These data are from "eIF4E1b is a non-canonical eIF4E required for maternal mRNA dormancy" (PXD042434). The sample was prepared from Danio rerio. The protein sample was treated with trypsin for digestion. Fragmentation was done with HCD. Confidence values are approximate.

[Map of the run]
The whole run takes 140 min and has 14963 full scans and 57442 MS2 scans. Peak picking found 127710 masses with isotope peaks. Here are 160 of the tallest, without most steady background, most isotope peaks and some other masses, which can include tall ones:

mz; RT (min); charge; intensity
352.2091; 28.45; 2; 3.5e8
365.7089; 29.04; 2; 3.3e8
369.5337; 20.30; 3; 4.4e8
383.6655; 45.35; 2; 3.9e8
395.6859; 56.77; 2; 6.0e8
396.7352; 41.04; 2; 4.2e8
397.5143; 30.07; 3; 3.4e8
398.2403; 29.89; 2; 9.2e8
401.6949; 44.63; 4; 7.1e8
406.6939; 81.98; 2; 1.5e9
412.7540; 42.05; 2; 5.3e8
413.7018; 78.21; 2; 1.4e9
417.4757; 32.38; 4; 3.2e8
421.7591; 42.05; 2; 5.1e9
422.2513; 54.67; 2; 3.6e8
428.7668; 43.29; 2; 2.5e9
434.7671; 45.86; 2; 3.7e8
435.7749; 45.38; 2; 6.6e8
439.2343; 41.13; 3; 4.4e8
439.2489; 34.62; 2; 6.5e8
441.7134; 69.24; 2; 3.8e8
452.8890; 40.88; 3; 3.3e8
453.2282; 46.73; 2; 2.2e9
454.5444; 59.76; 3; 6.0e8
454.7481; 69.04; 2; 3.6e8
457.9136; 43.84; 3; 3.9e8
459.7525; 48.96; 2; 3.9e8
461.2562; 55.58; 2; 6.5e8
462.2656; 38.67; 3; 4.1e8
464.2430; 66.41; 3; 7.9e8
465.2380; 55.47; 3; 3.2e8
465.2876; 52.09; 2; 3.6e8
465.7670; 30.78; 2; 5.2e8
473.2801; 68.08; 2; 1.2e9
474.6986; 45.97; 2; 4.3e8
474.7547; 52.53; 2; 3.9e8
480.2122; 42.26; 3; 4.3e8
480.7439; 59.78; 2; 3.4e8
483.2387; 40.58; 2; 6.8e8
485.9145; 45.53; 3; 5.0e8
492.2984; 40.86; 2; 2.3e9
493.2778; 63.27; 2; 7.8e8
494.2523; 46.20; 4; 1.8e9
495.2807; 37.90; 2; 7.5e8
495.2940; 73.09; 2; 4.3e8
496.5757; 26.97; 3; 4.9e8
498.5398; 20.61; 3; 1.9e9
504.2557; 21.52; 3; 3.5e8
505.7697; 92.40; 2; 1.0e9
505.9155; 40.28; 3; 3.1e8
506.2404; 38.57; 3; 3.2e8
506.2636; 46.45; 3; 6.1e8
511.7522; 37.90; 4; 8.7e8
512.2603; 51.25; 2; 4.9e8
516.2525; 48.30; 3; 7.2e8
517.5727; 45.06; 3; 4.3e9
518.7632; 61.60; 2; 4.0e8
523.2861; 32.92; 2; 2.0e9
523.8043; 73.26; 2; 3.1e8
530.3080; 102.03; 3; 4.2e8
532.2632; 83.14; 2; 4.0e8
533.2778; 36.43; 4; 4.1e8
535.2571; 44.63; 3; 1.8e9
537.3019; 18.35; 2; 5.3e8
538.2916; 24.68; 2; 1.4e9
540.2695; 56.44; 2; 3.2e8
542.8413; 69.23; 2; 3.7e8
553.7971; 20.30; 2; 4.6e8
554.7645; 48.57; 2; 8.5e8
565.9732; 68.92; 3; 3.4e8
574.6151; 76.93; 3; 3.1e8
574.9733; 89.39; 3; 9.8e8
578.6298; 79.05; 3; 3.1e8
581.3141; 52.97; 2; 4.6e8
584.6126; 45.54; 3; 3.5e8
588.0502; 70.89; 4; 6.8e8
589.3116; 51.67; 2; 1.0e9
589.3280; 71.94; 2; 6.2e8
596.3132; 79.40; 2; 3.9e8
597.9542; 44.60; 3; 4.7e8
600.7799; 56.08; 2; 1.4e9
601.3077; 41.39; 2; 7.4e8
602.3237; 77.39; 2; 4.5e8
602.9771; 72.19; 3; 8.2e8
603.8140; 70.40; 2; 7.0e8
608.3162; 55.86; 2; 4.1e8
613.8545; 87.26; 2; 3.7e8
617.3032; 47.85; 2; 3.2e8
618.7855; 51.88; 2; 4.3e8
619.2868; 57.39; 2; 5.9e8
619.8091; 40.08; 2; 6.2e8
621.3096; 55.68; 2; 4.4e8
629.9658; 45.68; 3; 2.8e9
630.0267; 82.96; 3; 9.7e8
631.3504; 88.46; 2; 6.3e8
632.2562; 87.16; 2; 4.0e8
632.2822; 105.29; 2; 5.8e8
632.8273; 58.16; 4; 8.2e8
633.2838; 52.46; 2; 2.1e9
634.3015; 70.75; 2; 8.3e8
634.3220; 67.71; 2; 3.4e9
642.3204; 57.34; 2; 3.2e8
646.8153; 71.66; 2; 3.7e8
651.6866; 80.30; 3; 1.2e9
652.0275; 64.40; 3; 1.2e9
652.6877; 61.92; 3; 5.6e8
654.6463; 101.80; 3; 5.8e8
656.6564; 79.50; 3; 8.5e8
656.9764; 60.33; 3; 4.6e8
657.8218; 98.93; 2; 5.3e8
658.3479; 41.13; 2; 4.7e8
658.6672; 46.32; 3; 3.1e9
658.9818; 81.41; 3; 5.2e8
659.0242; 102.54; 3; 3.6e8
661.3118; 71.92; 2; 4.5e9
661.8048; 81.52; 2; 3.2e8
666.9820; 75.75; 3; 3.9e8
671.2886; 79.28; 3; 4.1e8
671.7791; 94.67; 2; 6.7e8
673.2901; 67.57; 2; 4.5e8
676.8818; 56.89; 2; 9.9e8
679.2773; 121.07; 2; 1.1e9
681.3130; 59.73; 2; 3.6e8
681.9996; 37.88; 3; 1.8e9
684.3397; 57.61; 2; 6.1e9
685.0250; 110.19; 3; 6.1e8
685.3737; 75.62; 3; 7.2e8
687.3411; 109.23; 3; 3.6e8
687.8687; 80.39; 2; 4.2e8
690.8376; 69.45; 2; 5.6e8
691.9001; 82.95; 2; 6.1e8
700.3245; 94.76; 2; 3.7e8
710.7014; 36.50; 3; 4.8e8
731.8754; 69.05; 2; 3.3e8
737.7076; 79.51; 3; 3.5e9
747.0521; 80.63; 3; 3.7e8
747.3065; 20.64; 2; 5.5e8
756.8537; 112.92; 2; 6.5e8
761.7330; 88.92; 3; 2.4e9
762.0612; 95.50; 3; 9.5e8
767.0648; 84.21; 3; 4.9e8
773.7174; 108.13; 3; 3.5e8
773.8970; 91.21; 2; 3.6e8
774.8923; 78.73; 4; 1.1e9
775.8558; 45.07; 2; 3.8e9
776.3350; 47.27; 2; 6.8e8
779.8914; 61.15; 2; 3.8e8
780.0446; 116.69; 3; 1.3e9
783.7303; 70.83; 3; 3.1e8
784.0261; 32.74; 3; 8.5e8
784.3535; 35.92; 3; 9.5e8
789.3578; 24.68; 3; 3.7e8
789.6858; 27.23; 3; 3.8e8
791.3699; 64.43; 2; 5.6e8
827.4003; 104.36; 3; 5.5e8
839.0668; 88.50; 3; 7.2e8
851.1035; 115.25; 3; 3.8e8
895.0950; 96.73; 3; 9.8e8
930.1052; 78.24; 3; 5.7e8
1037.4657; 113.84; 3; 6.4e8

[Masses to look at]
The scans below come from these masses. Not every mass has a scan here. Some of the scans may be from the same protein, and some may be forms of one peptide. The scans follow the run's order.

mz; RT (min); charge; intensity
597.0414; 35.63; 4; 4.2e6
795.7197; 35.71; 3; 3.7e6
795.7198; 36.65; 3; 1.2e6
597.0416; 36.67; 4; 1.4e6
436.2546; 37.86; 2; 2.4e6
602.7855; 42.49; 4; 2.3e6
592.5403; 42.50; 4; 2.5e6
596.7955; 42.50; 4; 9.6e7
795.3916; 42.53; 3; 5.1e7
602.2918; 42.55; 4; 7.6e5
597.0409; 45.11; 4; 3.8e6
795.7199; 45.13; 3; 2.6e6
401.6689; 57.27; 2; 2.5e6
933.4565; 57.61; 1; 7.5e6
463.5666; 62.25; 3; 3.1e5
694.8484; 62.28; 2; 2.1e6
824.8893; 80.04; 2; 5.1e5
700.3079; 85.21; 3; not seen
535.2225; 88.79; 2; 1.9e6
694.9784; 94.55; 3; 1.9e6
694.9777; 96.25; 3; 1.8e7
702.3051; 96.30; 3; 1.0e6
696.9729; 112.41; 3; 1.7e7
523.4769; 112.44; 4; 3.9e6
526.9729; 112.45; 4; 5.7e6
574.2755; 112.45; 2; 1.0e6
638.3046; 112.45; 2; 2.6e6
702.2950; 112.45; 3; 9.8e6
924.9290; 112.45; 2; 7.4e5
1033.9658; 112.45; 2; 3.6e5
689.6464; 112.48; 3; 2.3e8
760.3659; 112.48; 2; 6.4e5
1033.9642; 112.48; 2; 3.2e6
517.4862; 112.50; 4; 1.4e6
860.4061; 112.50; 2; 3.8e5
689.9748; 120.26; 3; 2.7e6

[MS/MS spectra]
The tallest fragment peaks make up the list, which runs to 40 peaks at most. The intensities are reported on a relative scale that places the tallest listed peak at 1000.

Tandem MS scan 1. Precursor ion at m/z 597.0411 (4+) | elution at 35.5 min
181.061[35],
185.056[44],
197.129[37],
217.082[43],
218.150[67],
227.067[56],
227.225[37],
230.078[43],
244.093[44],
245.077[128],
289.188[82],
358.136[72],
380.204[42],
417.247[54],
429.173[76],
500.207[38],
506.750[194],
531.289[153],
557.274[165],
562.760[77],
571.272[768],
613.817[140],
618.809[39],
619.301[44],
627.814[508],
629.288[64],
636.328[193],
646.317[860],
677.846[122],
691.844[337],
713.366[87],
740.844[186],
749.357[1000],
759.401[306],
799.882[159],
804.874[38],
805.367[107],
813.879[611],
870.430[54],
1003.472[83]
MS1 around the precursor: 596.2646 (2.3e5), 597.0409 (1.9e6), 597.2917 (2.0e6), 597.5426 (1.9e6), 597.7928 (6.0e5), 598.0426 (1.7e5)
Ion assignments: 217.082 int. DE-CO | 218.150 y2 | 227.067 int. DE-H2O | 230.078 int. N[Deamidated]N | 244.093 int. QD | 245.077 int. DE | 289.188 y3 | 358.136 int. N[Deamidated]NQ | 380.204 y7++ | 417.247 y4 | 429.173 int. N[Deamidated]NQA | 506.750 b8++ | 531.289 y5 | 562.760 b9-NH3++ | 571.272 b9++ | 618.809 b10-H2O++ | 619.301 b10-NH3++ | 627.814 b10++ | 629.288 y6-NH3 | 646.317 y6 | 691.844 b11++ | 740.844 b12-NH3++ | 749.357 b12++ | 759.401 y7 | 804.874 b13-H2O++ | 805.367 b13-NH3++ | 813.879 b13++ | 1003.472 y9
Suggested sequence: RQAQQERDELQDEIN[Deamidated]NQAAK - 90%; or RQAQQERDELQDEINN[Deamidated]QAAK - 5%
From: Myosin-9 isoform X1 (myh9b, A0AC58J082)

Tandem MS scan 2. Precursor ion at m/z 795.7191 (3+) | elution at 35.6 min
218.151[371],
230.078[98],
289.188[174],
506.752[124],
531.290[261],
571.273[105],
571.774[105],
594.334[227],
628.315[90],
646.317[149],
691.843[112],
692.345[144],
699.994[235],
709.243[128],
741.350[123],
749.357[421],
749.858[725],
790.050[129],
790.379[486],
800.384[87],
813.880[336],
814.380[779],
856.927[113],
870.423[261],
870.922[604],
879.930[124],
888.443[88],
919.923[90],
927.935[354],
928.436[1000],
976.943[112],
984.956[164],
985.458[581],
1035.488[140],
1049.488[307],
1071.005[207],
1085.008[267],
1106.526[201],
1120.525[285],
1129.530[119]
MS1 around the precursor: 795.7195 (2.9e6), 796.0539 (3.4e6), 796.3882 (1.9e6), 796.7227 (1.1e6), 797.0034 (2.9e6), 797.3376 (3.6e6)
Same neutral mass as scan 1, at another charge and at about the same time. The peaks in common include that scan's b9++, b11++, b12++, b13++, y2, y3, y5 and y6.
Ion assignments: 218.151 y2 | 230.078 int. N[Deamidated]N | 289.188 y3 | 506.752 b8++ | 531.290 y5 | 571.273 b9++ | 571.774 b9++ isotope | 646.317 y6 | 691.843 b11++ | 692.345 b11++ isotope | 749.357 b12++ | 749.858 b12++ isotope | 790.050 precursor-NH3+++ | 813.880 b13++ | 814.380 y14-NH3++ | 870.423 b14++ | 888.443 y8 | 927.935 b15++ | 984.956 b16++ | 985.458 y9-H2O
Suggested sequence: RQAQQERDELQDEIN[Deamidated]NQAAK - 98%
From: Myosin-9 isoform X1 (myh9b, A0AC58J082)

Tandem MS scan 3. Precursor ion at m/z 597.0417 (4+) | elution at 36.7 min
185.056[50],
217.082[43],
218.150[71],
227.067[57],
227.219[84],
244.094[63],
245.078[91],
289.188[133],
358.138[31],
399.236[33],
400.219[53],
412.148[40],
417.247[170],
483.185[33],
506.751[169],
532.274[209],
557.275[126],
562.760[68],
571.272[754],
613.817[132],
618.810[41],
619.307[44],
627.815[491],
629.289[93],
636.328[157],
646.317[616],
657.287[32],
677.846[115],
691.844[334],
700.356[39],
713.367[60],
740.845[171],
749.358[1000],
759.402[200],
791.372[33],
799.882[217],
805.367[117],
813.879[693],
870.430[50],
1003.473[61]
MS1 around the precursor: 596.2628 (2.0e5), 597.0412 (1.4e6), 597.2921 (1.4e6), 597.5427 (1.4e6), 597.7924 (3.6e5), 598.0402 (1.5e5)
The same neutral mass as scan 2, in a different charge state. A modification may sit on another residue here, which would move the fragments between the two sites. Recurring here: scan 2's b8++, b9++, b11++, b12++, b13++, y2, y3 and y6.
Ion assignments: 217.082 int. DE-CO | 218.150 y2 | 227.067 int. DE-H2O | 244.094 int. QD | 245.078 int. DE | 289.188 y3 | 358.138 int. NN[Deamidated]Q | 399.236 y4-H2O | 400.219 y4-NH3 | 417.247 y4 | 506.751 b8++ | 532.274 y5 | 562.760 b9-NH3++ | 571.272 b9++ | 618.810 b10-H2O++ | 619.307 b10-NH3++ | 627.815 b10++ | 629.289 y6-NH3 | 646.317 y6 | 691.844 b11++ | 740.845 b12-NH3++ | 749.358 b12++ | 759.402 y7 | 805.367 b13-NH3++ | 813.879 b13++ | 1003.473 y9
Suggested sequence: RQAQQERDELQDEINN[Deamidated]QAAK - 98%
From: Myosin-9 isoform X1 (myh9b, A0AC58J082)

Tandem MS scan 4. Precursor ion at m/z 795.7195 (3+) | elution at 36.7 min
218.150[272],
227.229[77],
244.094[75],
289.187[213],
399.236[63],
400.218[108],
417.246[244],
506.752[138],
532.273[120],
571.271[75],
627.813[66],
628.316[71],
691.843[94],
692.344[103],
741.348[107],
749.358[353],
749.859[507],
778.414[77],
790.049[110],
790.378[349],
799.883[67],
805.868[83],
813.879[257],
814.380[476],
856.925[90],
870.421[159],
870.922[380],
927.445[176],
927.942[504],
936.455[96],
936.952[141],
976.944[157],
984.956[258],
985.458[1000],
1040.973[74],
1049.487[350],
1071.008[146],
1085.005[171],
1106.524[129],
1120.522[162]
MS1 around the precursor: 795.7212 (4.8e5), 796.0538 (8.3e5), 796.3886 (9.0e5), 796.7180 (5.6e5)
Same neutral mass as scan 3, in a different charge state and at about the same time. The peaks in common include scan 3's b10++, b11++, b12++, b13++, y2, y3, y4 and y5.
Ion assignments: 218.150 y2 | 244.094 int. QD | 289.187 y3 | 399.236 y4-H2O | 400.218 y4-NH3 | 417.246 y4 | 506.752 b8++ | 532.273 y5 | 571.271 b9++ | 627.813 b10++ | 628.316 b10++ isotope | 691.843 b11++ | 692.344 b11++ isotope | 749.358 b12++ | 749.859 b12++ isotope | 790.049 precursor-NH3+++ | 813.879 b13++ | 814.380 y14-NH3++ | 870.421 b14++ | 927.445 b15++ | 984.956 b16++ | 985.458 y9-H2O
Suggested sequence: RQAQQERDELQDEINN[Deamidated]QAAK - 98%
From: Myosin-9 isoform X1 (myh9b, A0AC58J082)

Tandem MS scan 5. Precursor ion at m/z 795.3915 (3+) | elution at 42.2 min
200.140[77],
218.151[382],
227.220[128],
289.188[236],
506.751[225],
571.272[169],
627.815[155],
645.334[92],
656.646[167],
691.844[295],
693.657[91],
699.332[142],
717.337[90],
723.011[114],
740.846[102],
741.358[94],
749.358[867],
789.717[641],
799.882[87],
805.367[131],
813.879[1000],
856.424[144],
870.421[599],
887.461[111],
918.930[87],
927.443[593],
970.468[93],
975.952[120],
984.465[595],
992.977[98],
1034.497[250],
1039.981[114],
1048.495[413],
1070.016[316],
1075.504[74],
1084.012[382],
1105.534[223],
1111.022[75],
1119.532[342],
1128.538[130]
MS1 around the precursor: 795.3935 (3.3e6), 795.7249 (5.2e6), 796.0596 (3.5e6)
Against scan 1, the neutral mass is about 0.98 Da lighter. The peaks in common include that scan's b8++, b9++, b10++, b11++, b12++, b13++, y2 and y3. Shifted by that mass: that scan's y6 to 645.334.
Ion assignments: 200.140 y2-H2O | 218.151 y2 | 289.188 y3 | 506.751 b8++ | 571.272 b9++ | 627.815 b10++ | 645.334 y6 | 691.844 b11++ | 740.846 b12-NH3++ | 749.358 b12++ | 789.717 precursor-NH3+++ | 805.367 b13-NH3++ | 813.879 b13++ | 870.421 b14++ | 887.461 y8 | 918.930 b15-NH3++ | 927.443 b15++ | 975.952 b16-NH3++ | 984.465 b16++ | 1039.981 b17-NH3++ | 1048.495 b17++ | 1075.504 b18-NH3++ | 1084.012 b18++ | 1105.534 y19-H2O++ | 1111.022 b19-NH3++ | 1119.532 b19++
Suggested sequence: RQAQQERDELQDEINNQAAK - 99%
From: Myosin-9 isoform X1 (myh9b, A0AC58J082)

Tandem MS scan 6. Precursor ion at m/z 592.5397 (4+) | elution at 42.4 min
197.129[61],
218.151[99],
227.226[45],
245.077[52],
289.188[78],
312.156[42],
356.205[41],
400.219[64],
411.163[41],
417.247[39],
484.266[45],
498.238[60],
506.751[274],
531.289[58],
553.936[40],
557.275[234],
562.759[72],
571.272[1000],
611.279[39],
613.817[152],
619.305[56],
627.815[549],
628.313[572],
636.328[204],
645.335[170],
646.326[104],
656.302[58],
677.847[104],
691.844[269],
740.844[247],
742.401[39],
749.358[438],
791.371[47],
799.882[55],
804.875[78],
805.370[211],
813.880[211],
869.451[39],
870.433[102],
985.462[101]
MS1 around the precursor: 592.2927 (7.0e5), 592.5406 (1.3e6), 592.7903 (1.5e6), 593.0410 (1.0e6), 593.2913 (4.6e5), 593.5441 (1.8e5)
Ion assignments: none
Suggested sequence: no peptide assigned

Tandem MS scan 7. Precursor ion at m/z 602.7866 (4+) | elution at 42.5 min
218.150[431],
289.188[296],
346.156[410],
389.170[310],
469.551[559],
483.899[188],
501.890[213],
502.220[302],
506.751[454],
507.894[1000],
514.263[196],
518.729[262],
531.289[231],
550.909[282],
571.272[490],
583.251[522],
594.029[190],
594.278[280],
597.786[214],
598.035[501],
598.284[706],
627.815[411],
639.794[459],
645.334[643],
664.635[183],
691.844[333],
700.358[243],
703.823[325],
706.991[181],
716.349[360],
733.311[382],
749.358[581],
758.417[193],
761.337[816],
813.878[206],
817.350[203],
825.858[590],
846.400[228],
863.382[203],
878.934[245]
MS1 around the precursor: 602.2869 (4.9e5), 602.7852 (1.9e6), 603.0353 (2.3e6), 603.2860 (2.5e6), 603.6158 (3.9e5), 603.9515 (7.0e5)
Against scan 5, this peptide measures about 23.96 Da heavier. Recurring here: that scan's b8++, y2, y3 and y6. Shifted by that mass, divided by the ion's charge: scan 5's b9++ to 583.251, b10++ to 639.794, b11++ to 703.823, b12++ to 761.337, b13++ to 825.858.
Ion assignments: 218.150 y2 | 289.188 y3 | 389.170 b9+++ | 469.551 b11+++ | 506.751 b8++ | 507.894 b12+++ | 514.263 y5-NH3 | 531.289 y5 | 550.909 b13+++ | 583.251 b9++ | 598.284 precursor-H2O++++ | 639.794 b10++ | 645.334 y6 | 664.635 b16+++ | 703.823 b11++ | 758.417 y7 | 761.337 b12++ | 817.350 b13-NH3++ | 825.858 b13++
Suggested sequence: RQAQQERDELQDEINNQAAK and an aluminium ion in place of three protons (+23.958 Da), position not fixed by the fragments - 90%
From: Myosin-9 isoform X1 (myh9b, A0AC58J082)

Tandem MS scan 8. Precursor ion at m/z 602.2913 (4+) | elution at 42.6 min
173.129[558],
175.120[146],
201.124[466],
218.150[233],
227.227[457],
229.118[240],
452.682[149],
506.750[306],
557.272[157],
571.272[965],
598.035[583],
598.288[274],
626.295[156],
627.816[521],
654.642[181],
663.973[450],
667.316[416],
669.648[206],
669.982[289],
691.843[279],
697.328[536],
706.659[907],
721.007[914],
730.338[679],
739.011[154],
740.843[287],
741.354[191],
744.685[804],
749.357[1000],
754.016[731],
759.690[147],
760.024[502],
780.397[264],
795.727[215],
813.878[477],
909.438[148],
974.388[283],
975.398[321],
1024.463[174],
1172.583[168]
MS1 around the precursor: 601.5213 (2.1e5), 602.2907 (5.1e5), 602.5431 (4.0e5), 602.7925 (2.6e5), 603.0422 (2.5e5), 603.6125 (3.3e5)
Ion assignments: none
Suggested sequence: none found

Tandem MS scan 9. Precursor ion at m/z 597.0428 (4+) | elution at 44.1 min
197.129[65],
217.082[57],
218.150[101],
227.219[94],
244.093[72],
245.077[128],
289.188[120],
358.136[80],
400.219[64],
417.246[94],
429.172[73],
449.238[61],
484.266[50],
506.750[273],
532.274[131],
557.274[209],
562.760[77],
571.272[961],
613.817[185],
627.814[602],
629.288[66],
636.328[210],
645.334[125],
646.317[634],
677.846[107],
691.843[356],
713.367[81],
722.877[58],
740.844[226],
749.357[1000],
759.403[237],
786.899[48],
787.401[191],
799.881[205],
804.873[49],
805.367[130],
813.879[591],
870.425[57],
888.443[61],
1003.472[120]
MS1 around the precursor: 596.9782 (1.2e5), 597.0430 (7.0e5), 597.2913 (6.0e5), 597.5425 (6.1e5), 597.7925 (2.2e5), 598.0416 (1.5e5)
Same precursor as scan 3, but 7 min later. Recurring here: scan 3's b13++, y2, y3, y4, y5, y6, y7 and y9.
Ion assignments: 217.082 int. DE-CO | 218.150 y2 | 244.093 int. QD | 245.077 int. DE | 289.188 y3 | 358.136 int. NN[Deamidated]Q | 400.219 y4-NH3 | 417.246 y4 | 429.172 int. NN[Deamidated]QA | 449.238 b7++ | 484.266 b4 | 506.750 b8++ | 532.274 y5 | 562.760 b9-NH3++ | 571.272 b9++ | 627.814 b10++ | 629.288 y6-NH3 | 646.317 y6 | 691.843 b11++ | 740.844 b12-NH3++ | 749.357 b12++ | 759.403 y7 | 804.873 b13-H2O++ | 805.367 b13-NH3++ | 813.879 b13++ | 870.425 b14++ | 888.443 y8 | 1003.472 y9
Suggested sequence: RQAQQERDELQDEINN[Deamidated]QAAK - 90%; or RQAQQERDELQDEINNQ[Deamidated]AAK - 5%
From: Myosin-9 isoform X1 (myh9b, A0AC58J082)

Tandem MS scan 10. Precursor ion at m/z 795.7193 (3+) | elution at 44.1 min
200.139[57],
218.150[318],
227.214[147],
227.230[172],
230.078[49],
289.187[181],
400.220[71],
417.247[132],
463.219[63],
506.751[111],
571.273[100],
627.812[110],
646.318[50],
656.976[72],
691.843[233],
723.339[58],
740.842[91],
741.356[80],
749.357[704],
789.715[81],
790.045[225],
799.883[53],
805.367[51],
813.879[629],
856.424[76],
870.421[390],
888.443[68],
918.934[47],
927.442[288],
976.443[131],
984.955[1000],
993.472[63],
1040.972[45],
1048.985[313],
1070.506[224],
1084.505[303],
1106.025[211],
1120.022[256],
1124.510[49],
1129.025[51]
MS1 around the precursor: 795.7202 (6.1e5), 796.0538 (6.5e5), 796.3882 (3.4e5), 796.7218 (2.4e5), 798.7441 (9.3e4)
The same precursor as scan 2, but 9 min later. A modification may sit on another residue here, which would move the fragments between the two sites. Recurring here: scan 2's b12++, b13++, b14++, b16++, y2, y3, y6 and y8.
Ion assignments: 200.139 y2-H2O | 218.150 y2 | 230.078 int. NN[Deamidated] | 289.187 y3 | 400.220 y4-NH3 | 417.247 y4 | 506.751 b8++ | 571.273 b9++ | 627.812 b10++ | 646.318 y6 | 691.843 b11++ | 740.842 b12-NH3++ | 749.357 b12++ | 789.715 precursor-H2O+++ | 790.045 precursor-NH3+++ | 805.367 b13-NH3++ | 813.879 b13++ | 870.421 b14++ | 888.443 y8 | 918.934 b15-NH3++ | 927.442 b15++ | 976.443 b16-NH3++ | 984.955 b16++ | 1048.985 b17++ | 1084.505 b18++ | 1106.025 y19-H2O++ | 1120.022 b19++ | 1124.510 b9-NH3
Suggested sequence: RQAQQERDELQDEINN[Deamidated]QAAK - 99%
From: Myosin-9 isoform X1 (myh9b, A0AC58J082)

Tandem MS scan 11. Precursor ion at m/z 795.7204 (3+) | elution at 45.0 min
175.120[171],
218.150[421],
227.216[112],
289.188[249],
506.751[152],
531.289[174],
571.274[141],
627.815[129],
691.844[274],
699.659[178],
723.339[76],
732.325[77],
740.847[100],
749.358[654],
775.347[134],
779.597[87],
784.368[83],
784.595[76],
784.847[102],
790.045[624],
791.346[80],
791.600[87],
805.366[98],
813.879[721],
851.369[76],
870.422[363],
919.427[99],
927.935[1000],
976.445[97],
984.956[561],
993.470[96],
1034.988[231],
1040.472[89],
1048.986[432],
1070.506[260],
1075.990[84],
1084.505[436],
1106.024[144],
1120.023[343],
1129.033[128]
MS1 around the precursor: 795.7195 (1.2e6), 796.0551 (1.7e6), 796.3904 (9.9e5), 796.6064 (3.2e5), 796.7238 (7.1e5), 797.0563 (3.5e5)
Same neutral mass as scan 3, in a different charge state, but 8 min later. A modification may sit on another residue here, which would move the fragments between the two sites. The peaks in common include that scan's b8++, b9++, b10++, b11++, b12++, b13++, y2 and y3.
Ion assignments: 218.150 y2 | 289.188 y3 | 506.751 b8++ | 531.289 y5 | 571.274 b9++ | 627.815 b10++ | 691.844 b11++ | 740.847 b12-NH3++ | 749.358 b12++ | 790.045 precursor-NH3+++ | 805.366 b13-NH3++ | 813.879 b13++ | 870.422 b14++ | 919.427 b15-NH3++ | 927.935 b15++ | 976.445 b16-NH3++ | 984.956 b16++ | 1040.472 b17-NH3++ | 1048.986 b17++ | 1075.990 b18-NH3++ | 1084.505 b18++ | 1106.024 y19-H2O++ | 1120.023 b19++
Suggested sequence: RQAQQERDELQDEIN[Deamidated]NQAAK - 98%
From: Myosin-9 isoform X1 (myh9b, A0AC58J082)

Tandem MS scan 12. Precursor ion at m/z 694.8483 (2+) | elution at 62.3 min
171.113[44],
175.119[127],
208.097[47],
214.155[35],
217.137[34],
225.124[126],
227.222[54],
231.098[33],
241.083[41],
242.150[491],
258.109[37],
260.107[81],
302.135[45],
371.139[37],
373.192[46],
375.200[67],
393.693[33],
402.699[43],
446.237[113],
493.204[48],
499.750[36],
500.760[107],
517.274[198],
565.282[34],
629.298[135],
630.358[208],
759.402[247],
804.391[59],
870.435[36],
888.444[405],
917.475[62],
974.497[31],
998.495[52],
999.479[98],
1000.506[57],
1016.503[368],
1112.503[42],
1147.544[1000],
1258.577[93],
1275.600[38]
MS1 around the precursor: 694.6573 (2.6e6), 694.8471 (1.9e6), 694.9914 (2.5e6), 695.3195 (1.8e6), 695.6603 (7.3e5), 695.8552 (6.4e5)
Ion assignments: 175.119 y1 | 214.155 a2 | 225.124 b2-NH3 | 242.150 b2 | 258.109 int. QE | 260.107 int. QM | 373.192 b3 | 375.200 y3 | 446.237 y4 | 499.750 y9-H2O++ | 517.274 y5 | 629.298 y11-H2O++ | 630.358 y6 | 759.402 y7 | 870.435 y8-H2O | 888.444 y8 | 998.495 y9-H2O | 999.479 y9-NH3 | 1016.503 y9 | 1147.544 y10 | 1258.577 y11-NH3 | 1275.600 y11
Suggested sequence: IQMQEELAAAER - 99%
From: Myosin-9 isoform X1 (myh9b, A0AC58J082)

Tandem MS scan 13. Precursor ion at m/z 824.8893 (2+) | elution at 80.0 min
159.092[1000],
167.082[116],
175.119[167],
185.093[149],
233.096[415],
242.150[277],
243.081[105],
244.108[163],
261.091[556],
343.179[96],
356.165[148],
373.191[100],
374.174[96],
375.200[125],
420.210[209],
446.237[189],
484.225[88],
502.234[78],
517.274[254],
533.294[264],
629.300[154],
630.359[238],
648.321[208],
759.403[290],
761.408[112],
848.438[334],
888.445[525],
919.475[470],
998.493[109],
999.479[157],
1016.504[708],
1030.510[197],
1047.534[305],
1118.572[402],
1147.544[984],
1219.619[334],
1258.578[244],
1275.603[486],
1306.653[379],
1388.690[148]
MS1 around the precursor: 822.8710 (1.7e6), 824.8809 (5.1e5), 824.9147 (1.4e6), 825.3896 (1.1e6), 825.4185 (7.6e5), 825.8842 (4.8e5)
Against scan 12, the neutral mass is about 260.08 Da heavier. Recurring here: scan 12's y4, y5, y6, y7, y8, y9, y10 and y11. Shifted by that mass: that scan's b2 to 502.234 (b4 here).
Ion assignments: 175.119 y1 | 233.096 a2 | 242.150 int. IQ | 243.081 b2-H2O | 261.091 b2 | 356.165 b3-H2O | 373.191 int. MIQ | 374.174 b3 | 375.200 y3 | 446.237 y4 | 484.225 b4-H2O | 502.234 b4 | 517.274 y5 | 629.300 y11-H2O++ | 630.359 y6 | 759.403 y7 | 888.445 y8 | 998.493 y9-H2O | 999.479 y9-NH3 | 1016.504 y9 | 1147.544 y10 | 1258.578 y11-NH3 | 1275.603 y11 | 1388.690 y12
Suggested sequence: EMIQMQEELAAAER - 99%
From: Myosin-9 isoform X1 (myh9b, A0AC58J082)

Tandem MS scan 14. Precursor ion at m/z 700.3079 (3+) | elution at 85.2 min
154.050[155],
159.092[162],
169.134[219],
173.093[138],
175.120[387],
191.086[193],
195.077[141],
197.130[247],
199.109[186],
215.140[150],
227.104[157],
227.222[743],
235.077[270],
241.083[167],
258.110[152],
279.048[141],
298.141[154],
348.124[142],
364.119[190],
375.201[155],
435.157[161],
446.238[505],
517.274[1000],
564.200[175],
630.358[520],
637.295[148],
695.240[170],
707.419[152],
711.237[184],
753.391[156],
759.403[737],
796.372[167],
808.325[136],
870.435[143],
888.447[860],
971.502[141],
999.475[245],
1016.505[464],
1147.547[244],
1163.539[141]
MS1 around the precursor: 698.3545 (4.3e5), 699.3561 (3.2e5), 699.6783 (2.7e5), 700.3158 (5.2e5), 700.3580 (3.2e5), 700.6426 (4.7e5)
Relative to scan 13, the neutral mass is about 450.14 Da heavier. The peaks in common include that scan's y1, y3, y4, y5, y6, y7, y8 and y9.
Ion assignments: 175.120 y1 | 235.077 b2 | 258.110 int. QE | 348.124 int. M[Oxidation]EA | 364.119 b3 | 375.201 y3 | 435.157 b4 | 446.238 y4 | 517.274 y5 | 564.200 b5 | 630.358 y6 | 637.295 y11-H2O++ | 695.240 b6 | 759.403 y7 | 808.325 b7 | 870.435 y8-H2O | 888.447 y8 | 999.475 y9-NH3 | 1016.505 y9 | 1163.539 y10
Suggested sequence: SM[Oxidation]EAEMIQM[Oxidation]QEELAAAER - 80%; or SM[Oxidation]EAEM[Oxidation]IQMQEELAAAER - 15%
From: Myosin-9 isoform X1 (myh9b, A0AC58J082)

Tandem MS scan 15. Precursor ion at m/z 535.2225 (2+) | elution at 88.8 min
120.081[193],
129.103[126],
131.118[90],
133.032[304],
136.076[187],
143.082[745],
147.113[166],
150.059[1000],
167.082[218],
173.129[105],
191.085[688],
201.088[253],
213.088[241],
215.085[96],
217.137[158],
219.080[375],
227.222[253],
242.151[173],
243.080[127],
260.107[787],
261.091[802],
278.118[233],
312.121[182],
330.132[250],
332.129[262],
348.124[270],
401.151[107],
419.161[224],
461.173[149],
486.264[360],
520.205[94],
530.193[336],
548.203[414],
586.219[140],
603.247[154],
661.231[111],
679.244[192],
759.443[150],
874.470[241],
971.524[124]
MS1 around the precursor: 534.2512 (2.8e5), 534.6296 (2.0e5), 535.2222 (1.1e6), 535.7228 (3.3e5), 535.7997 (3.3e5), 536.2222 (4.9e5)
Ion assignments: 150.059 y1 | 191.085 a2 | 201.088 int. EA | 219.080 b2 | 242.151 int. IQ | 260.107 y2-H2O | 261.091 y2-NH3 | 278.118 y2 | 312.121 int. EAE-H2O | 330.132 int. EAE | 332.129 int. MEA | 348.124 b3 | 401.151 b4-H2O | 419.161 b4 | 461.173 int. MEAE | 520.205 a5 | 530.193 b5-H2O | 548.203 b5 | 661.231 b6-H2O | 679.244 b6
Suggested sequence: SMEAEMIQM - 99%
From: Myosin-9 isoform X1 (myh9b, A0AC58J082)

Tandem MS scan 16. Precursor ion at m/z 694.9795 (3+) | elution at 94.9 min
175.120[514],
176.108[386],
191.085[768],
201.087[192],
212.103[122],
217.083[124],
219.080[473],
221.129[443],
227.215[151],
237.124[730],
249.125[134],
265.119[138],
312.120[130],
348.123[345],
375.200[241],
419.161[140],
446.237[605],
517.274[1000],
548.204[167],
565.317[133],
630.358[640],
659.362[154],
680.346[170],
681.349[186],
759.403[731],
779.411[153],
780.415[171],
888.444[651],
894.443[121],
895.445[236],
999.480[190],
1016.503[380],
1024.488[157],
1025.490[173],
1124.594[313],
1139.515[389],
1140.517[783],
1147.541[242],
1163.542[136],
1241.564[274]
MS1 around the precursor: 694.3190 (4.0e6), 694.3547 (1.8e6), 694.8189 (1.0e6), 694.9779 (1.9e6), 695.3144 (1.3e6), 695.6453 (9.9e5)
Against scan 13, the neutral mass is about 434.15 Da heavier. The peaks in common include that scan's y3, y4, y5, y6, y7, y8, y9 and y10.
Ion assignments: 175.120 y1 | 191.085 a2 | 201.087 int. EA | 219.080 b2 | 348.123 b3 | 375.200 y3 | 419.161 b4 | 446.237 y4 | 517.274 y5 | 548.204 b5 | 630.358 y6 | 759.403 y7 | 888.444 y8 | 999.480 y9-NH3 | 1016.503 y9 | 1147.541 y10
Suggested sequence: SMEAEM[Oxidation]IQMQEELAAAER - 60%; or SMEAEMIQM[Oxidation]QEELAAAER - 35%
From: Myosin-9 isoform X1 (myh9b, A0AC58J082)

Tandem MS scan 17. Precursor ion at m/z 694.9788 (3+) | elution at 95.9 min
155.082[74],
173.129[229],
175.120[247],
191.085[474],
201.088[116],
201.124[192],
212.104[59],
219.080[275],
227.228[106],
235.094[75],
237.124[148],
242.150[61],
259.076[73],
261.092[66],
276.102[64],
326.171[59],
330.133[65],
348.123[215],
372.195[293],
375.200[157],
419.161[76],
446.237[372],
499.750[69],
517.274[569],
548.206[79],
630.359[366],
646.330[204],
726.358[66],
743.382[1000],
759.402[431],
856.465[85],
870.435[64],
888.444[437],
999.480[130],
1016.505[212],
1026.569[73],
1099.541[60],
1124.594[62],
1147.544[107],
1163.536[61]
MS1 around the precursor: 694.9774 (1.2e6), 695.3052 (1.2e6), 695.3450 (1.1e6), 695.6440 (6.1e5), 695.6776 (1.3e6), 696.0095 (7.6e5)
Against scan 13, the neutral mass is about 434.15 Da heavier. Shared peaks include that scan's y3, y4, y5, y6, y7, y8, y9 and y10.
Ion assignments: 175.120 y1 | 191.085 a2 | 201.088 int. EA | 219.080 b2 | 242.150 int. IQ | 261.092 int. ME | 330.133 int. EAE | 348.123 b3 | 375.200 y3 | 419.161 b4 | 446.237 y4 | 499.750 y9-H2O++ | 517.274 y5 | 548.206 b5 | 630.359 y6 | 759.402 y7 | 870.435 y8-H2O | 888.444 y8 | 999.480 y9-NH3 | 1016.505 y9 | 1147.544 y10
Suggested sequence: SMEAEM[Oxidation]IQMQEELAAAER - 80%; or SMEAEMIQM[Oxidation]QEELAAAER - 20%
From: Myosin-9 isoform X1 (myh9b, A0AC58J082)

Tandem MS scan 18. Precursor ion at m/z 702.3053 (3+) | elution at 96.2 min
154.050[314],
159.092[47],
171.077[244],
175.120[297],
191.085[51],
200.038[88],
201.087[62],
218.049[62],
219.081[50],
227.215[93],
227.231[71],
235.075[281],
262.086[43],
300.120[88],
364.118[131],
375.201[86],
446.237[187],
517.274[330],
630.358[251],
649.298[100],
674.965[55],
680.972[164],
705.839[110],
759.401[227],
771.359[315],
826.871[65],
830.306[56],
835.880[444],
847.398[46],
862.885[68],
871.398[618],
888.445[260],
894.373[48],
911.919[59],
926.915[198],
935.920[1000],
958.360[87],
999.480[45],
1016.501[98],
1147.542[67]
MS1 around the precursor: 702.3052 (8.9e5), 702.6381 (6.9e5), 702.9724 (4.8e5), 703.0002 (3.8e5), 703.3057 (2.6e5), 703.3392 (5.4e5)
Ion assignments: none
Suggested sequence: none found

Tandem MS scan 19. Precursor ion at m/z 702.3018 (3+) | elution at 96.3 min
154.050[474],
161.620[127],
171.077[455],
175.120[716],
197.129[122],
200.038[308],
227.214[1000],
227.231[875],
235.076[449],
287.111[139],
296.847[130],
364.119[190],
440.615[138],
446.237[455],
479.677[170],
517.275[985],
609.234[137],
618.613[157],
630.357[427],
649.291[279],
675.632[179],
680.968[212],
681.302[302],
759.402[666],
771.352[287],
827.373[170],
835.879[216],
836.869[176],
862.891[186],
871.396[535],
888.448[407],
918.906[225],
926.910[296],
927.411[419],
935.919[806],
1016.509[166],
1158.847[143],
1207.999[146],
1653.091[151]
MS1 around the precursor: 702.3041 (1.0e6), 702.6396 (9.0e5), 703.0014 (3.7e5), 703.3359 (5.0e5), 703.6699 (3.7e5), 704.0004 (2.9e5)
Ion assignments: none
Suggested sequence: unknown

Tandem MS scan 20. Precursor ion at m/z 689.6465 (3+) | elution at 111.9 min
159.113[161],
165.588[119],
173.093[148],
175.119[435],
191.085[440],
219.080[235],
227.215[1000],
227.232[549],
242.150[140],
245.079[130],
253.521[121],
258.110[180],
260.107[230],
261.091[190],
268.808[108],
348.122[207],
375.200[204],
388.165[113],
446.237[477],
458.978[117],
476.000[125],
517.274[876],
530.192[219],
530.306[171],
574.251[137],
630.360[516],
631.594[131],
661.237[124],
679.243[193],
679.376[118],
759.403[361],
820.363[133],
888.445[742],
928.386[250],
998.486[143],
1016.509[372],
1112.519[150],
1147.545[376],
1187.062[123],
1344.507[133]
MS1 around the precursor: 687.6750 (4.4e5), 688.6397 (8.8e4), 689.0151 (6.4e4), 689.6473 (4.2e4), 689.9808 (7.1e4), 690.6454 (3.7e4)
Compared with scan 13, this peptide measures about 418.15 Da heavier. Shared peaks include that scan's y3, y4, y5, y6, y7, y8, y9 and y10. Shifted by that mass: that scan's b2 to 679.243 (b6 here).
Ion assignments: 175.119 y1 | 191.085 a2 | 219.080 b2 | 242.150 int. IQ | 258.110 int. QE | 260.107 int. QM | 261.091 int. ME | 348.122 b3 | 375.200 y3 | 388.165 int. QMQ | 446.237 y4 | 517.274 y5 | 530.192 b5-H2O | 630.360 y6 | 661.237 b6-H2O | 679.243 b6 | 759.403 y7 | 888.445 y8 | 998.486 y9-H2O | 1016.509 y9 | 1147.545 y10
Suggested sequence: SMEAEMIQMQEELAAAER - 99%
From: Myosin-9 isoform X1 (myh9b, A0AC58J082)

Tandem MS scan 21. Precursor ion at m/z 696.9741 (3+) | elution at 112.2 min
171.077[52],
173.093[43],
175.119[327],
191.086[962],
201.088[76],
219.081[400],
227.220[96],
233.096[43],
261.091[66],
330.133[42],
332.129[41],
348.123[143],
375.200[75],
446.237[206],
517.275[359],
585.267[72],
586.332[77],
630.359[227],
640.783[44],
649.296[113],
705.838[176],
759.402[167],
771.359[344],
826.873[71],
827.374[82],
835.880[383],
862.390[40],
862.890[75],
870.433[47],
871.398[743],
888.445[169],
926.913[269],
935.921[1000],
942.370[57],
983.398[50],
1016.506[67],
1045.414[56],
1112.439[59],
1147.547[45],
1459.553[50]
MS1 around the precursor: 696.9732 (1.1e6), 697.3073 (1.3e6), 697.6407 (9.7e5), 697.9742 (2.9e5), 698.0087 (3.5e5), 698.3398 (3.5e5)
Ion assignments: none
Suggested sequence: unknown

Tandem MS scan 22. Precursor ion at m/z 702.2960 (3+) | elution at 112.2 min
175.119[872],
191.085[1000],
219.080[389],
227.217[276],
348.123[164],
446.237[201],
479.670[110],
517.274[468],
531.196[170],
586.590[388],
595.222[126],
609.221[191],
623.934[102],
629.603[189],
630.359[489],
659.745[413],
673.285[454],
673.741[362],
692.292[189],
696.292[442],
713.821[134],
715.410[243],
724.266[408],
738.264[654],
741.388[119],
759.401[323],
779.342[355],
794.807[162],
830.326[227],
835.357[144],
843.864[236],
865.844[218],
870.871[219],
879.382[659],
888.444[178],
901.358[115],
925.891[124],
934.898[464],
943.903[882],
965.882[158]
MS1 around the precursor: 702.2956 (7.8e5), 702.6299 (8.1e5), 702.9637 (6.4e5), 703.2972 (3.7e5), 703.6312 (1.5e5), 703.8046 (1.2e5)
Ion assignments: none
Suggested sequence: not identified

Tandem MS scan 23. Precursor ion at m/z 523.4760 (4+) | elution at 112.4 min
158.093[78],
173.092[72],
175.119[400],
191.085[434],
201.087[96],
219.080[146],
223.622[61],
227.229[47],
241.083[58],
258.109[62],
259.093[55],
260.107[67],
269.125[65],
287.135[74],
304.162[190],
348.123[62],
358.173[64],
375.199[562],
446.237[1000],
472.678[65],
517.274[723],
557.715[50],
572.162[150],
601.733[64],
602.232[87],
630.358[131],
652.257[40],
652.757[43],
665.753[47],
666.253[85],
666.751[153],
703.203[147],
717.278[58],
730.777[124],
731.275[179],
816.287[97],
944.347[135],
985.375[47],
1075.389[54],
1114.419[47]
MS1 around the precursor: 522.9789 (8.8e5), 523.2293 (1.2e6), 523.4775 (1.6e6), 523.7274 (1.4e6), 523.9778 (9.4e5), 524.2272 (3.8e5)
Against scan 20, the neutral mass is about 23.96 Da heavier. Shared peaks include scan 20's b2, b3, y1, y3, y4, y5 and y6. Moved by the same mass: that scan's b6 to 703.203.
Ion assignments: 158.093 y1-NH3 | 173.092 int. EA-CO | 175.119 y1 | 191.085 a2 | 201.087 int. EA | 219.080 b2 | 223.622 y4++ | 241.083 int. EE-H2O | 258.109 int. QE | 259.093 int. EE | 260.107 int. QM | 287.135 y2-NH3 | 304.162 y2 | 348.123 b3 | 358.173 y3-NH3 | 375.199 y3 | 446.237 y4 | 517.274 y5 | 572.162 b5 | 630.358 y6 | 703.203 b6 | 816.287 b7 | 944.347 b8 | 1075.389 b9
Suggested sequence: SMEAEMIQMQEELAAAER, carrying an aluminium ion in place of three protons (+23.958 Da) at an undetermined site - 90%
From: Myosin-9 isoform X1 (myh9b, A0AC58J082)

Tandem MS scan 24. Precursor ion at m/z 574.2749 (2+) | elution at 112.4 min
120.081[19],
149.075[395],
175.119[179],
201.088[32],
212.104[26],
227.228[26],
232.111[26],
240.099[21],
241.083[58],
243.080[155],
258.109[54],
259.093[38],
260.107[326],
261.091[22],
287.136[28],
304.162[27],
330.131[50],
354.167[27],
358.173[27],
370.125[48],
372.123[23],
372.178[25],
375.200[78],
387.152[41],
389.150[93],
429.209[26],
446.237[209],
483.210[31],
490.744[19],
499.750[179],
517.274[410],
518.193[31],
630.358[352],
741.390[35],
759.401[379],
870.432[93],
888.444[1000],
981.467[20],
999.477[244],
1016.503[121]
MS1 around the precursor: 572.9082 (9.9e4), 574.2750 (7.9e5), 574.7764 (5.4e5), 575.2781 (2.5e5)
Against scan 12, the neutral mass is about 241.15 Da lighter. Shared peaks include scan 12's y1, y3, y4, y5, y6, y7, y8 and y9.
Ion assignments: 175.119 y1 | 201.088 int. AE | 232.111 a2 | 240.099 int. QE-H2O | 241.083 int. EE-H2O | 243.080 b2-NH3 | 258.109 int. QE | 259.093 int. EE | 260.107 b2 | 287.136 y2-NH3 | 304.162 y2 | 354.167 int. EEL-H2O | 358.173 y3-NH3 | 372.123 b3-NH3 | 372.178 int. EEL | 375.200 y3 | 387.152 int. QEE | 389.150 b3 | 429.209 y4-NH3 | 446.237 y4 | 499.750 y9-H2O++ | 517.274 y5 | 518.193 b4 | 630.358 y6 | 741.390 y7-H2O | 759.401 y7 | 870.432 y8-H2O | 888.444 y8 | 999.477 y9-NH3 | 1016.503 y9
Suggested sequence: MQEELAAAER - 99%
From: Myosin-9 isoform X1 (myh9b, A0AC58J082)

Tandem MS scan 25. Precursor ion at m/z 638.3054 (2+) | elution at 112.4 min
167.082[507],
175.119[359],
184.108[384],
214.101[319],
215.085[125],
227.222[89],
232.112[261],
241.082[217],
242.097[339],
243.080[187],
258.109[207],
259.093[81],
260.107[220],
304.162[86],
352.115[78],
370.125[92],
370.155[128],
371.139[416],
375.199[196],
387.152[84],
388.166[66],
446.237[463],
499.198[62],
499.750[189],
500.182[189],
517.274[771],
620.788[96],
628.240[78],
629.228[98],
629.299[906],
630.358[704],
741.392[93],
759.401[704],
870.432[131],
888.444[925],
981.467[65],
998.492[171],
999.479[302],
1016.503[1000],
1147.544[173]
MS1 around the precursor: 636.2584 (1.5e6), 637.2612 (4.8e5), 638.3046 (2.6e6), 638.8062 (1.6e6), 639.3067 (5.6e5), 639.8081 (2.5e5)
Against scan 12, this peptide measures about 113.09 Da lighter. Shared peaks include that scan's y3, y4, y5, y6, y7, y8, y9 and y10. Shifted by that mass: that scan's b3 to 260.107 (b2 here).
Ion assignments: 175.119 y1 | 232.112 a2 | 241.082 int. EE-H2O | 242.097 b2-H2O | 243.080 b2-NH3 | 258.109 int. QE | 259.093 int. EE | 260.107 b2 | 304.162 y2 | 370.155 b3-H2O | 371.139 b3-NH3 | 375.199 y3 | 387.152 int. QEE | 388.166 b3 | 446.237 y4 | 499.198 b4-H2O | 499.750 y9-H2O++ | 500.182 b4-NH3 | 517.274 y5 | 628.240 b5-H2O | 629.228 b5-NH3 | 629.299 precursor-H2O++ | 630.358 y6 | 741.392 y7-H2O | 759.401 y7 | 870.432 y8-H2O | 888.444 y8 | 998.492 y9-H2O | 999.479 y9-NH3 | 1016.503 y9 | 1147.544 y10
Suggested sequence: QMQEELAAAER - 99%
From: Myosin-9 isoform X1 (myh9b, A0AC58J082)

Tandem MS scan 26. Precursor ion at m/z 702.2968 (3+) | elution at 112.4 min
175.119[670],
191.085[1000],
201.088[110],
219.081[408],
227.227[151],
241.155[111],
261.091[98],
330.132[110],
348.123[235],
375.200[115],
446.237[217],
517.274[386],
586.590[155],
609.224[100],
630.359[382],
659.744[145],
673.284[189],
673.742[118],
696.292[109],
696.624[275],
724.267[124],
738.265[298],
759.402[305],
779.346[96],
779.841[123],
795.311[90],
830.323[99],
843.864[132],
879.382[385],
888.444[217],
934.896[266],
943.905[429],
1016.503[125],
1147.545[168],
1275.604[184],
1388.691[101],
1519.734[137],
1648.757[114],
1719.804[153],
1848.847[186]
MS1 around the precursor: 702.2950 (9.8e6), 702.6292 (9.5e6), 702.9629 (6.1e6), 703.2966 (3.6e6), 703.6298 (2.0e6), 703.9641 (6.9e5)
Compared with scan 20, the neutral mass is about 37.95 Da heavier. Shared peaks include scan 20's y3, y4, y5, y6, y7, y8, y9 and y10.
Ion assignments: 175.119 y1 | 191.085 a2 | 201.088 int. EA | 219.081 b2 | 261.091 int. ME | 348.123 b3 | 375.200 y3 | 446.237 y4 | 517.274 y5 | 586.590 y15+++ | 630.359 y6 | 673.284 y17+++ | 696.292 precursor-H2O+++ | 696.624 precursor-NH3+++ | 759.402 y7 | 843.864 y14++ | 879.382 y15++ | 888.444 y8 | 934.896 y16-H2O++ | 943.905 y16++ | 1016.503 y9 | 1147.545 y10 | 1275.604 y11 | 1388.691 y12 | 1519.734 y13
Suggested sequence: SMEAEMIQMQEELAAAER with a potassium ion in place of a proton (+37.956 Da); the site is not settled - 90%
From: Myosin-9 isoform X1 (myh9b, A0AC58J082)

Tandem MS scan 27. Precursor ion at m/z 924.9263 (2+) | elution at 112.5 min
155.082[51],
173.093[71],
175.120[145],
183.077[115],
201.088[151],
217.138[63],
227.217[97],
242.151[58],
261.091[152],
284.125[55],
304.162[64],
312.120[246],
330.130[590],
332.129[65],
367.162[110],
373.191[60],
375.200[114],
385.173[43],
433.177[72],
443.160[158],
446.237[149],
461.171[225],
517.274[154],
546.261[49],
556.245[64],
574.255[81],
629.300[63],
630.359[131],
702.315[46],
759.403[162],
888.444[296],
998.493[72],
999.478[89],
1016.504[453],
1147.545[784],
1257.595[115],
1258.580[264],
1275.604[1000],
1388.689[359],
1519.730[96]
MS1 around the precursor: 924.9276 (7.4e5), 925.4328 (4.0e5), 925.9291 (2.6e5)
Compared with scan 13, this peptide measures about 200.07 Da heavier. Recurring here: scan 13's y5, y6, y7, y8, y9, y10, y11 and y12. Moved by the same mass: that scan's b2 to 461.171 (b4 here), b3 to 574.255 (b5 here), b4 to 702.315 (b6 here).
Ion assignments: 173.093 a2 | 175.120 y1 | 183.077 b2-H2O | 201.088 b2 | 242.151 int. IQ | 261.091 int. EM | 304.162 y2 | 312.120 b3-H2O | 330.130 b3 | 332.129 int. AEM | 373.191 int. MIQ | 375.200 y3 | 433.177 a4 | 443.160 b4-H2O | 446.237 y4 | 461.171 b4 | 517.274 y5 | 546.261 a5 | 556.245 b5-H2O | 574.255 b5 | 629.300 y11-H2O++ | 630.359 y6 | 702.315 b6 | 759.403 y7 | 888.444 y8 | 998.493 y9-H2O | 999.478 y9-NH3 | 1016.504 y9 | 1147.545 y10 | 1257.595 y11-H2O | 1258.580 y11-NH3 | 1275.604 y11 | 1388.689 y12 | 1519.730 y13
Suggested sequence: EAEMIQMQEELAAAER - 99%
From: Myosin-9 isoform X1 (myh9b, A0AC58J082)

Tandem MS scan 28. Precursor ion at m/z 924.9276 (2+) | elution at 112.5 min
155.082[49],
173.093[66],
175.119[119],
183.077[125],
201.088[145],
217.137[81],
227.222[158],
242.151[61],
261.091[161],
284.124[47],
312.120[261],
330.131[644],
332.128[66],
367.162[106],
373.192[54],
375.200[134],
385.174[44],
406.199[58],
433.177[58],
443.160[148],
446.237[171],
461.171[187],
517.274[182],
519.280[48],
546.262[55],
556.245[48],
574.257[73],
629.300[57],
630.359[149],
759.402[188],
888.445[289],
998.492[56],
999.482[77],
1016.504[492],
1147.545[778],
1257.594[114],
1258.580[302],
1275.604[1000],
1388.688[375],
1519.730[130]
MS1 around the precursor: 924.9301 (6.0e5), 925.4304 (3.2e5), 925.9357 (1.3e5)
The same precursor as scan 27 and at about the same time. Recurring here: scan 27's y6, y7, y8, y9, y10, y11, y12 and y13.
Ion assignments: 173.093 a2 | 175.119 y1 | 183.077 b2-H2O | 201.088 b2 | 242.151 int. IQ | 261.091 int. EM | 312.120 b3-H2O | 330.131 b3 | 332.128 int. AEM | 373.192 int. MIQ | 375.200 y3 | 433.177 a4 | 443.160 b4-H2O | 446.237 y4 | 461.171 b4 | 517.274 y5 | 546.262 a5 | 556.245 b5-H2O | 574.257 b5 | 629.300 y11-H2O++ | 630.359 y6 | 759.402 y7 | 888.445 y8 | 998.492 y9-H2O | 999.482 y9-NH3 | 1016.504 y9 | 1147.545 y10 | 1257.594 y11-H2O | 1258.580 y11-NH3 | 1275.604 y11 | 1388.688 y12 | 1519.730 y13
Suggested sequence: EAEMIQMQEELAAAER - 99%
From: Myosin-9 isoform X1 (myh9b, A0AC58J082)

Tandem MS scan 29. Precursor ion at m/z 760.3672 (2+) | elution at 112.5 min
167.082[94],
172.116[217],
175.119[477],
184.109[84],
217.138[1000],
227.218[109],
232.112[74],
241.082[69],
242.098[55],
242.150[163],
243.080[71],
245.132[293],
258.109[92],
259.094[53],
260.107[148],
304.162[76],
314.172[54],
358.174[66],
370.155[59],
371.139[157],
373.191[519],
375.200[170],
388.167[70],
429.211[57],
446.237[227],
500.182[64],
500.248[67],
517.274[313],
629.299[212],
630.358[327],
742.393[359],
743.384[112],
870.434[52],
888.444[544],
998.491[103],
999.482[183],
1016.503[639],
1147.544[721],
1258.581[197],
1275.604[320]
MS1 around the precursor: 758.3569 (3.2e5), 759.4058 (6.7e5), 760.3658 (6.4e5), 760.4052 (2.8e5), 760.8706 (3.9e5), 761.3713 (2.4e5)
Compared with scan 13, this peptide measures about 129.04 Da lighter. The peaks in common include that scan's y3, y4, y5, y6, y8, y9, y10 and y11. Moved by the same mass: that scan's b3 to 245.132 (b2 here), b4 to 373.191 (b3 here).
Ion assignments: 175.119 y1 | 217.138 a2 | 232.112 int. QM-CO | 241.082 int. EE-H2O | 242.150 int. IQ | 245.132 b2 | 258.109 int. QE | 259.094 int. EE | 260.107 int. QM | 304.162 y2 | 314.172 int. ELA | 358.174 y3-NH3 | 373.191 b3 | 375.200 y3 | 388.167 int. QMQ | 429.211 y4-NH3 | 446.237 y4 | 500.248 y5-NH3 | 517.274 y5 | 629.299 y11-H2O++ | 630.358 y6 | 870.434 y8-H2O | 888.444 y8 | 998.491 y9-H2O | 999.482 y9-NH3 | 1016.503 y9 | 1147.544 y10 | 1258.581 y11-NH3 | 1275.604 y11
Suggested sequence: MIQMQEELAAAER - 99%
From: Myosin-9 isoform X1 (myh9b, A0AC58J082)

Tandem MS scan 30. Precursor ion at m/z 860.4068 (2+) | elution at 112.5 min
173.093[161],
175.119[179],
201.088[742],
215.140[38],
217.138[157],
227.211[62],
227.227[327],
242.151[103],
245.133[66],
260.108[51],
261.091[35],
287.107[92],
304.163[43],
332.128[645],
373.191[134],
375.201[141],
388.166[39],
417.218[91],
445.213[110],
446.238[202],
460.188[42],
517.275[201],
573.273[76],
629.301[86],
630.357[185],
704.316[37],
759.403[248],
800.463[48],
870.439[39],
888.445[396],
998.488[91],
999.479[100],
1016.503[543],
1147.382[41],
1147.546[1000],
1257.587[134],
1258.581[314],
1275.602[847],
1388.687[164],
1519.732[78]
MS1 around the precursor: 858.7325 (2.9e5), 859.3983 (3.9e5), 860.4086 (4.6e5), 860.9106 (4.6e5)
Relative to scan 13, the neutral mass is about 71.03 Da heavier. The peaks in common include that scan's y5, y6, y7, y8, y9, y10, y11 and y12. Shifted by that mass: scan 13's b2 to 332.128 (b3 here), b3 to 445.213 (b4 here), b4 to 573.273 (b5 here).
Ion assignments: 173.093 a2 | 175.119 y1 | 201.088 b2 | 217.138 int. MI-CO | 242.151 int. IQ | 245.133 int. MI | 260.108 int. QM | 261.091 int. EM | 304.163 y2 | 332.128 b3 | 373.191 int. MIQ | 375.201 y3 | 388.166 int. QMQ | 417.218 a4 | 445.213 b4 | 446.238 y4 | 517.275 y5 | 573.273 b5 | 629.301 y11-H2O++ | 630.357 y6 | 704.316 b6 | 759.403 y7 | 870.439 y8-H2O | 888.445 y8 | 998.488 y9-H2O | 999.479 y9-NH3 | 1016.503 y9 | 1147.546 y10 | 1257.587 y11-H2O | 1258.581 y11-NH3 | 1275.602 y11 | 1388.687 y12 | 1519.732 y13
Suggested sequence: AEMIQMQEELAAAER - 99%
From: Myosin-9 isoform X1 (myh9b, A0AC58J082)

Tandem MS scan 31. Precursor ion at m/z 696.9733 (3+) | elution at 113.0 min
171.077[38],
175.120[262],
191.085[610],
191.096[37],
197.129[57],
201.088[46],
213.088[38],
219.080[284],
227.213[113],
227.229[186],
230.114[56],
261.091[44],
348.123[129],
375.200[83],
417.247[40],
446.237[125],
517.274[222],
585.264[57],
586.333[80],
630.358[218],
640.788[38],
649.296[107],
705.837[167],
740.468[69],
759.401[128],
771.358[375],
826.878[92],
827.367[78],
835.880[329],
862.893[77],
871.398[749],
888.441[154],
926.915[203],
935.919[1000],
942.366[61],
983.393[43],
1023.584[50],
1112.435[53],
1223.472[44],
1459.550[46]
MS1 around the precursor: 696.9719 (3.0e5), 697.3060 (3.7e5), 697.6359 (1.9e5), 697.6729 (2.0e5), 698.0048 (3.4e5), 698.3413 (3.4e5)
Relative to scan 20, the neutral mass is about 21.98 Da heavier. The peaks in common include scan 20's b2, b3, y1, y3, y4, y5, y6 and y7.
Ion assignments: 175.120 y1 | 191.085 a2 | 201.088 int. EA | 219.080 b2 | 261.091 int. ME | 348.123 b3 | 375.200 y3 | 446.237 y4 | 517.274 y5 | 585.264 y10++ | 630.358 y6 | 640.788 y11-NH3++ | 649.296 y11++ | 705.837 y12++ | 759.401 y7 | 771.358 y13++ | 826.878 y14-H2O++ | 827.367 y14-NH3++ | 835.880 y14++ | 871.398 y15++ | 926.915 y16-H2O++ | 935.919 y16++ | 1459.550 b12
Suggested sequence: SMEAEMIQMQEELAAAER + a sodium ion in place of a proton (+21.982 Da) (site open) - 90%
From: Myosin-9 isoform X1 (myh9b, A0AC58J082)

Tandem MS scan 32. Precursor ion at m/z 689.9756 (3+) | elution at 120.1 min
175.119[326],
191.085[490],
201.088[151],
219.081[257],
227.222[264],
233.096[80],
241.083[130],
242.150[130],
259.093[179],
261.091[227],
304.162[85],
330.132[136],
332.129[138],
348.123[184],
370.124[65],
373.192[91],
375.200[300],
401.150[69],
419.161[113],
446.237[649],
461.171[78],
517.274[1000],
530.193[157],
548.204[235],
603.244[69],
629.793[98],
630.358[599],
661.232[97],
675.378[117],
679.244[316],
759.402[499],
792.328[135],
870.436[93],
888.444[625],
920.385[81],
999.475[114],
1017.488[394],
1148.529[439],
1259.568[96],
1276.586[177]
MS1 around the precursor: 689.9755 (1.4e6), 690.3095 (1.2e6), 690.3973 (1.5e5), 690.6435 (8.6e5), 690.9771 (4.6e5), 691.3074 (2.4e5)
Against scan 20, this peptide measures about 0.99 Da heavier. The peaks in common include scan 20's b6, y1, y3, y4, y5, y6, y7 and y8. Shifted by that mass: that scan's y9 to 1017.488, y10 to 1148.529.
Ion assignments: 175.119 y1 | 191.085 a2 | 201.088 int. EA | 219.081 b2 | 233.096 int. ME-CO | 241.083 int. Q[Deamidated]E-H2O | 242.150 int. IQ | 259.093 int. Q[Deamidated]E | 261.091 int. ME | 304.162 y2 | 330.132 int. EAE | 332.129 int. MEA | 348.123 b3 | 373.192 int. MIQ | 375.200 y3 | 401.150 b4-H2O | 419.161 b4 | 446.237 y4 | 461.171 int. MEAE | 517.274 y5 | 530.193 b5-H2O | 548.204 b5 | 629.793 y11-H2O++ | 630.358 y6 | 661.232 b6-H2O | 679.244 b6 | 759.402 y7 | 792.328 b7 | 870.436 y8-H2O | 888.444 y8 | 920.385 b8 | 999.475 y9-H2O | 1017.488 y9 | 1148.529 y10 | 1259.568 y11-NH3 | 1276.586 y11
Suggested sequence: SMEAEMIQMQ[Deamidated]EELAAAER - 99%
From: Myosin-9 isoform X1 (myh9b, A0AC58J082)

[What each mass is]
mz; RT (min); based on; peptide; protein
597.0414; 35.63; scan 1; RQAQQERDELQDEIN[Deamidated]NQAAK (site uncertain); myh9b
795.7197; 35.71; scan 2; RQAQQERDELQDEIN[Deamidated]NQAAK; myh9b
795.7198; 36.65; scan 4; RQAQQERDELQDEINN[Deamidated]QAAK; myh9b
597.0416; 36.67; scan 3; RQAQQERDELQDEINN[Deamidated]QAAK; myh9b
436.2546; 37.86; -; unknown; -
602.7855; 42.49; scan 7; RQAQQERDELQDEINNQAAK plus an aluminium ion in place of three protons (+23.958 Da), site not determined; myh9b
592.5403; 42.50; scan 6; unknown; -
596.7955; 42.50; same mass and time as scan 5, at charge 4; RQAQQERDELQDEINNQAAK; myh9b
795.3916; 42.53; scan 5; RQAQQERDELQDEINNQAAK; myh9b
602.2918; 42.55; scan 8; unknown; -
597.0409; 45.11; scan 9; RQAQQERDELQDEINN[Deamidated]QAAK (site uncertain); myh9b
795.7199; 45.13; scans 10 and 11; RQAQQERDELQDEINN[Deamidated]QAAK; myh9b
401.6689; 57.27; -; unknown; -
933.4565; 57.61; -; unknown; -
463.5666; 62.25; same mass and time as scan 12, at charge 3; IQMQEELAAAER; myh9b
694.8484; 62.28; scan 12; IQMQEELAAAER; myh9b
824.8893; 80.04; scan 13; EMIQMQEELAAAER; myh9b
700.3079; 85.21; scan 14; SM[Oxidation]EAEMIQM[Oxidation]QEELAAAER (site uncertain); myh9b
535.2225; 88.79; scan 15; SMEAEMIQM; myh9b
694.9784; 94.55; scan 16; SMEAEM[Oxidation]IQMQEELAAAER (site uncertain); myh9b
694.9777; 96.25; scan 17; SMEAEM[Oxidation]IQMQEELAAAER (site uncertain); myh9b
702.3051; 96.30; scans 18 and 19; unknown; -
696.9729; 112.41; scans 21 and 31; SMEAEMIQMQEELAAAER plus a sodium ion in place of a proton (+21.982 Da), site not determined; myh9b
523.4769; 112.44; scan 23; SMEAEMIQMQEELAAAER with an aluminium ion in place of three protons (+23.958 Da) (unlocalised); myh9b
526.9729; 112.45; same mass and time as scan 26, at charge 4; SMEAEMIQMQEELAAAER with a potassium ion in place of a proton (+37.956 Da) (unlocalised); myh9b
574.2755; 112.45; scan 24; MQEELAAAER; myh9b
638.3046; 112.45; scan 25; QMQEELAAAER; myh9b
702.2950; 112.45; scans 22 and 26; SMEAEMIQMQEELAAAER plus a potassium ion in place of a proton (+37.956 Da), site not determined; myh9b
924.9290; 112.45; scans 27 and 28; EAEMIQMQEELAAAER; myh9b
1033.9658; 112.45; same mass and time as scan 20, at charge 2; SMEAEMIQMQEELAAAER; myh9b
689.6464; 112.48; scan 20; SMEAEMIQMQEELAAAER; myh9b
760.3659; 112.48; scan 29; MIQMQEELAAAER; myh9b
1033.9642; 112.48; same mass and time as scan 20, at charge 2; SMEAEMIQMQEELAAAER; myh9b
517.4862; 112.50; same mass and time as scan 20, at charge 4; SMEAEMIQMQEELAAAER; myh9b
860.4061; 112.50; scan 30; AEMIQMQEELAAAER; myh9b
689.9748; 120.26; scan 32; SMEAEMIQMQ[Deamidated]EELAAAER; myh9b

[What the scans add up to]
- Scans 1, 2, 3, 4, 5, 7, 9, 10, 11, 12, 13, 14, 15, 16, 17, 20, 23, 24, 25, 26, 27, 28, 29, 30, 31 and 32: 10 peptides of Myosin-9 isoform X1 (myh9b, A0AC58J082). These scans cover residues 1680-1697 and 1700-1719 of its 1960 residues.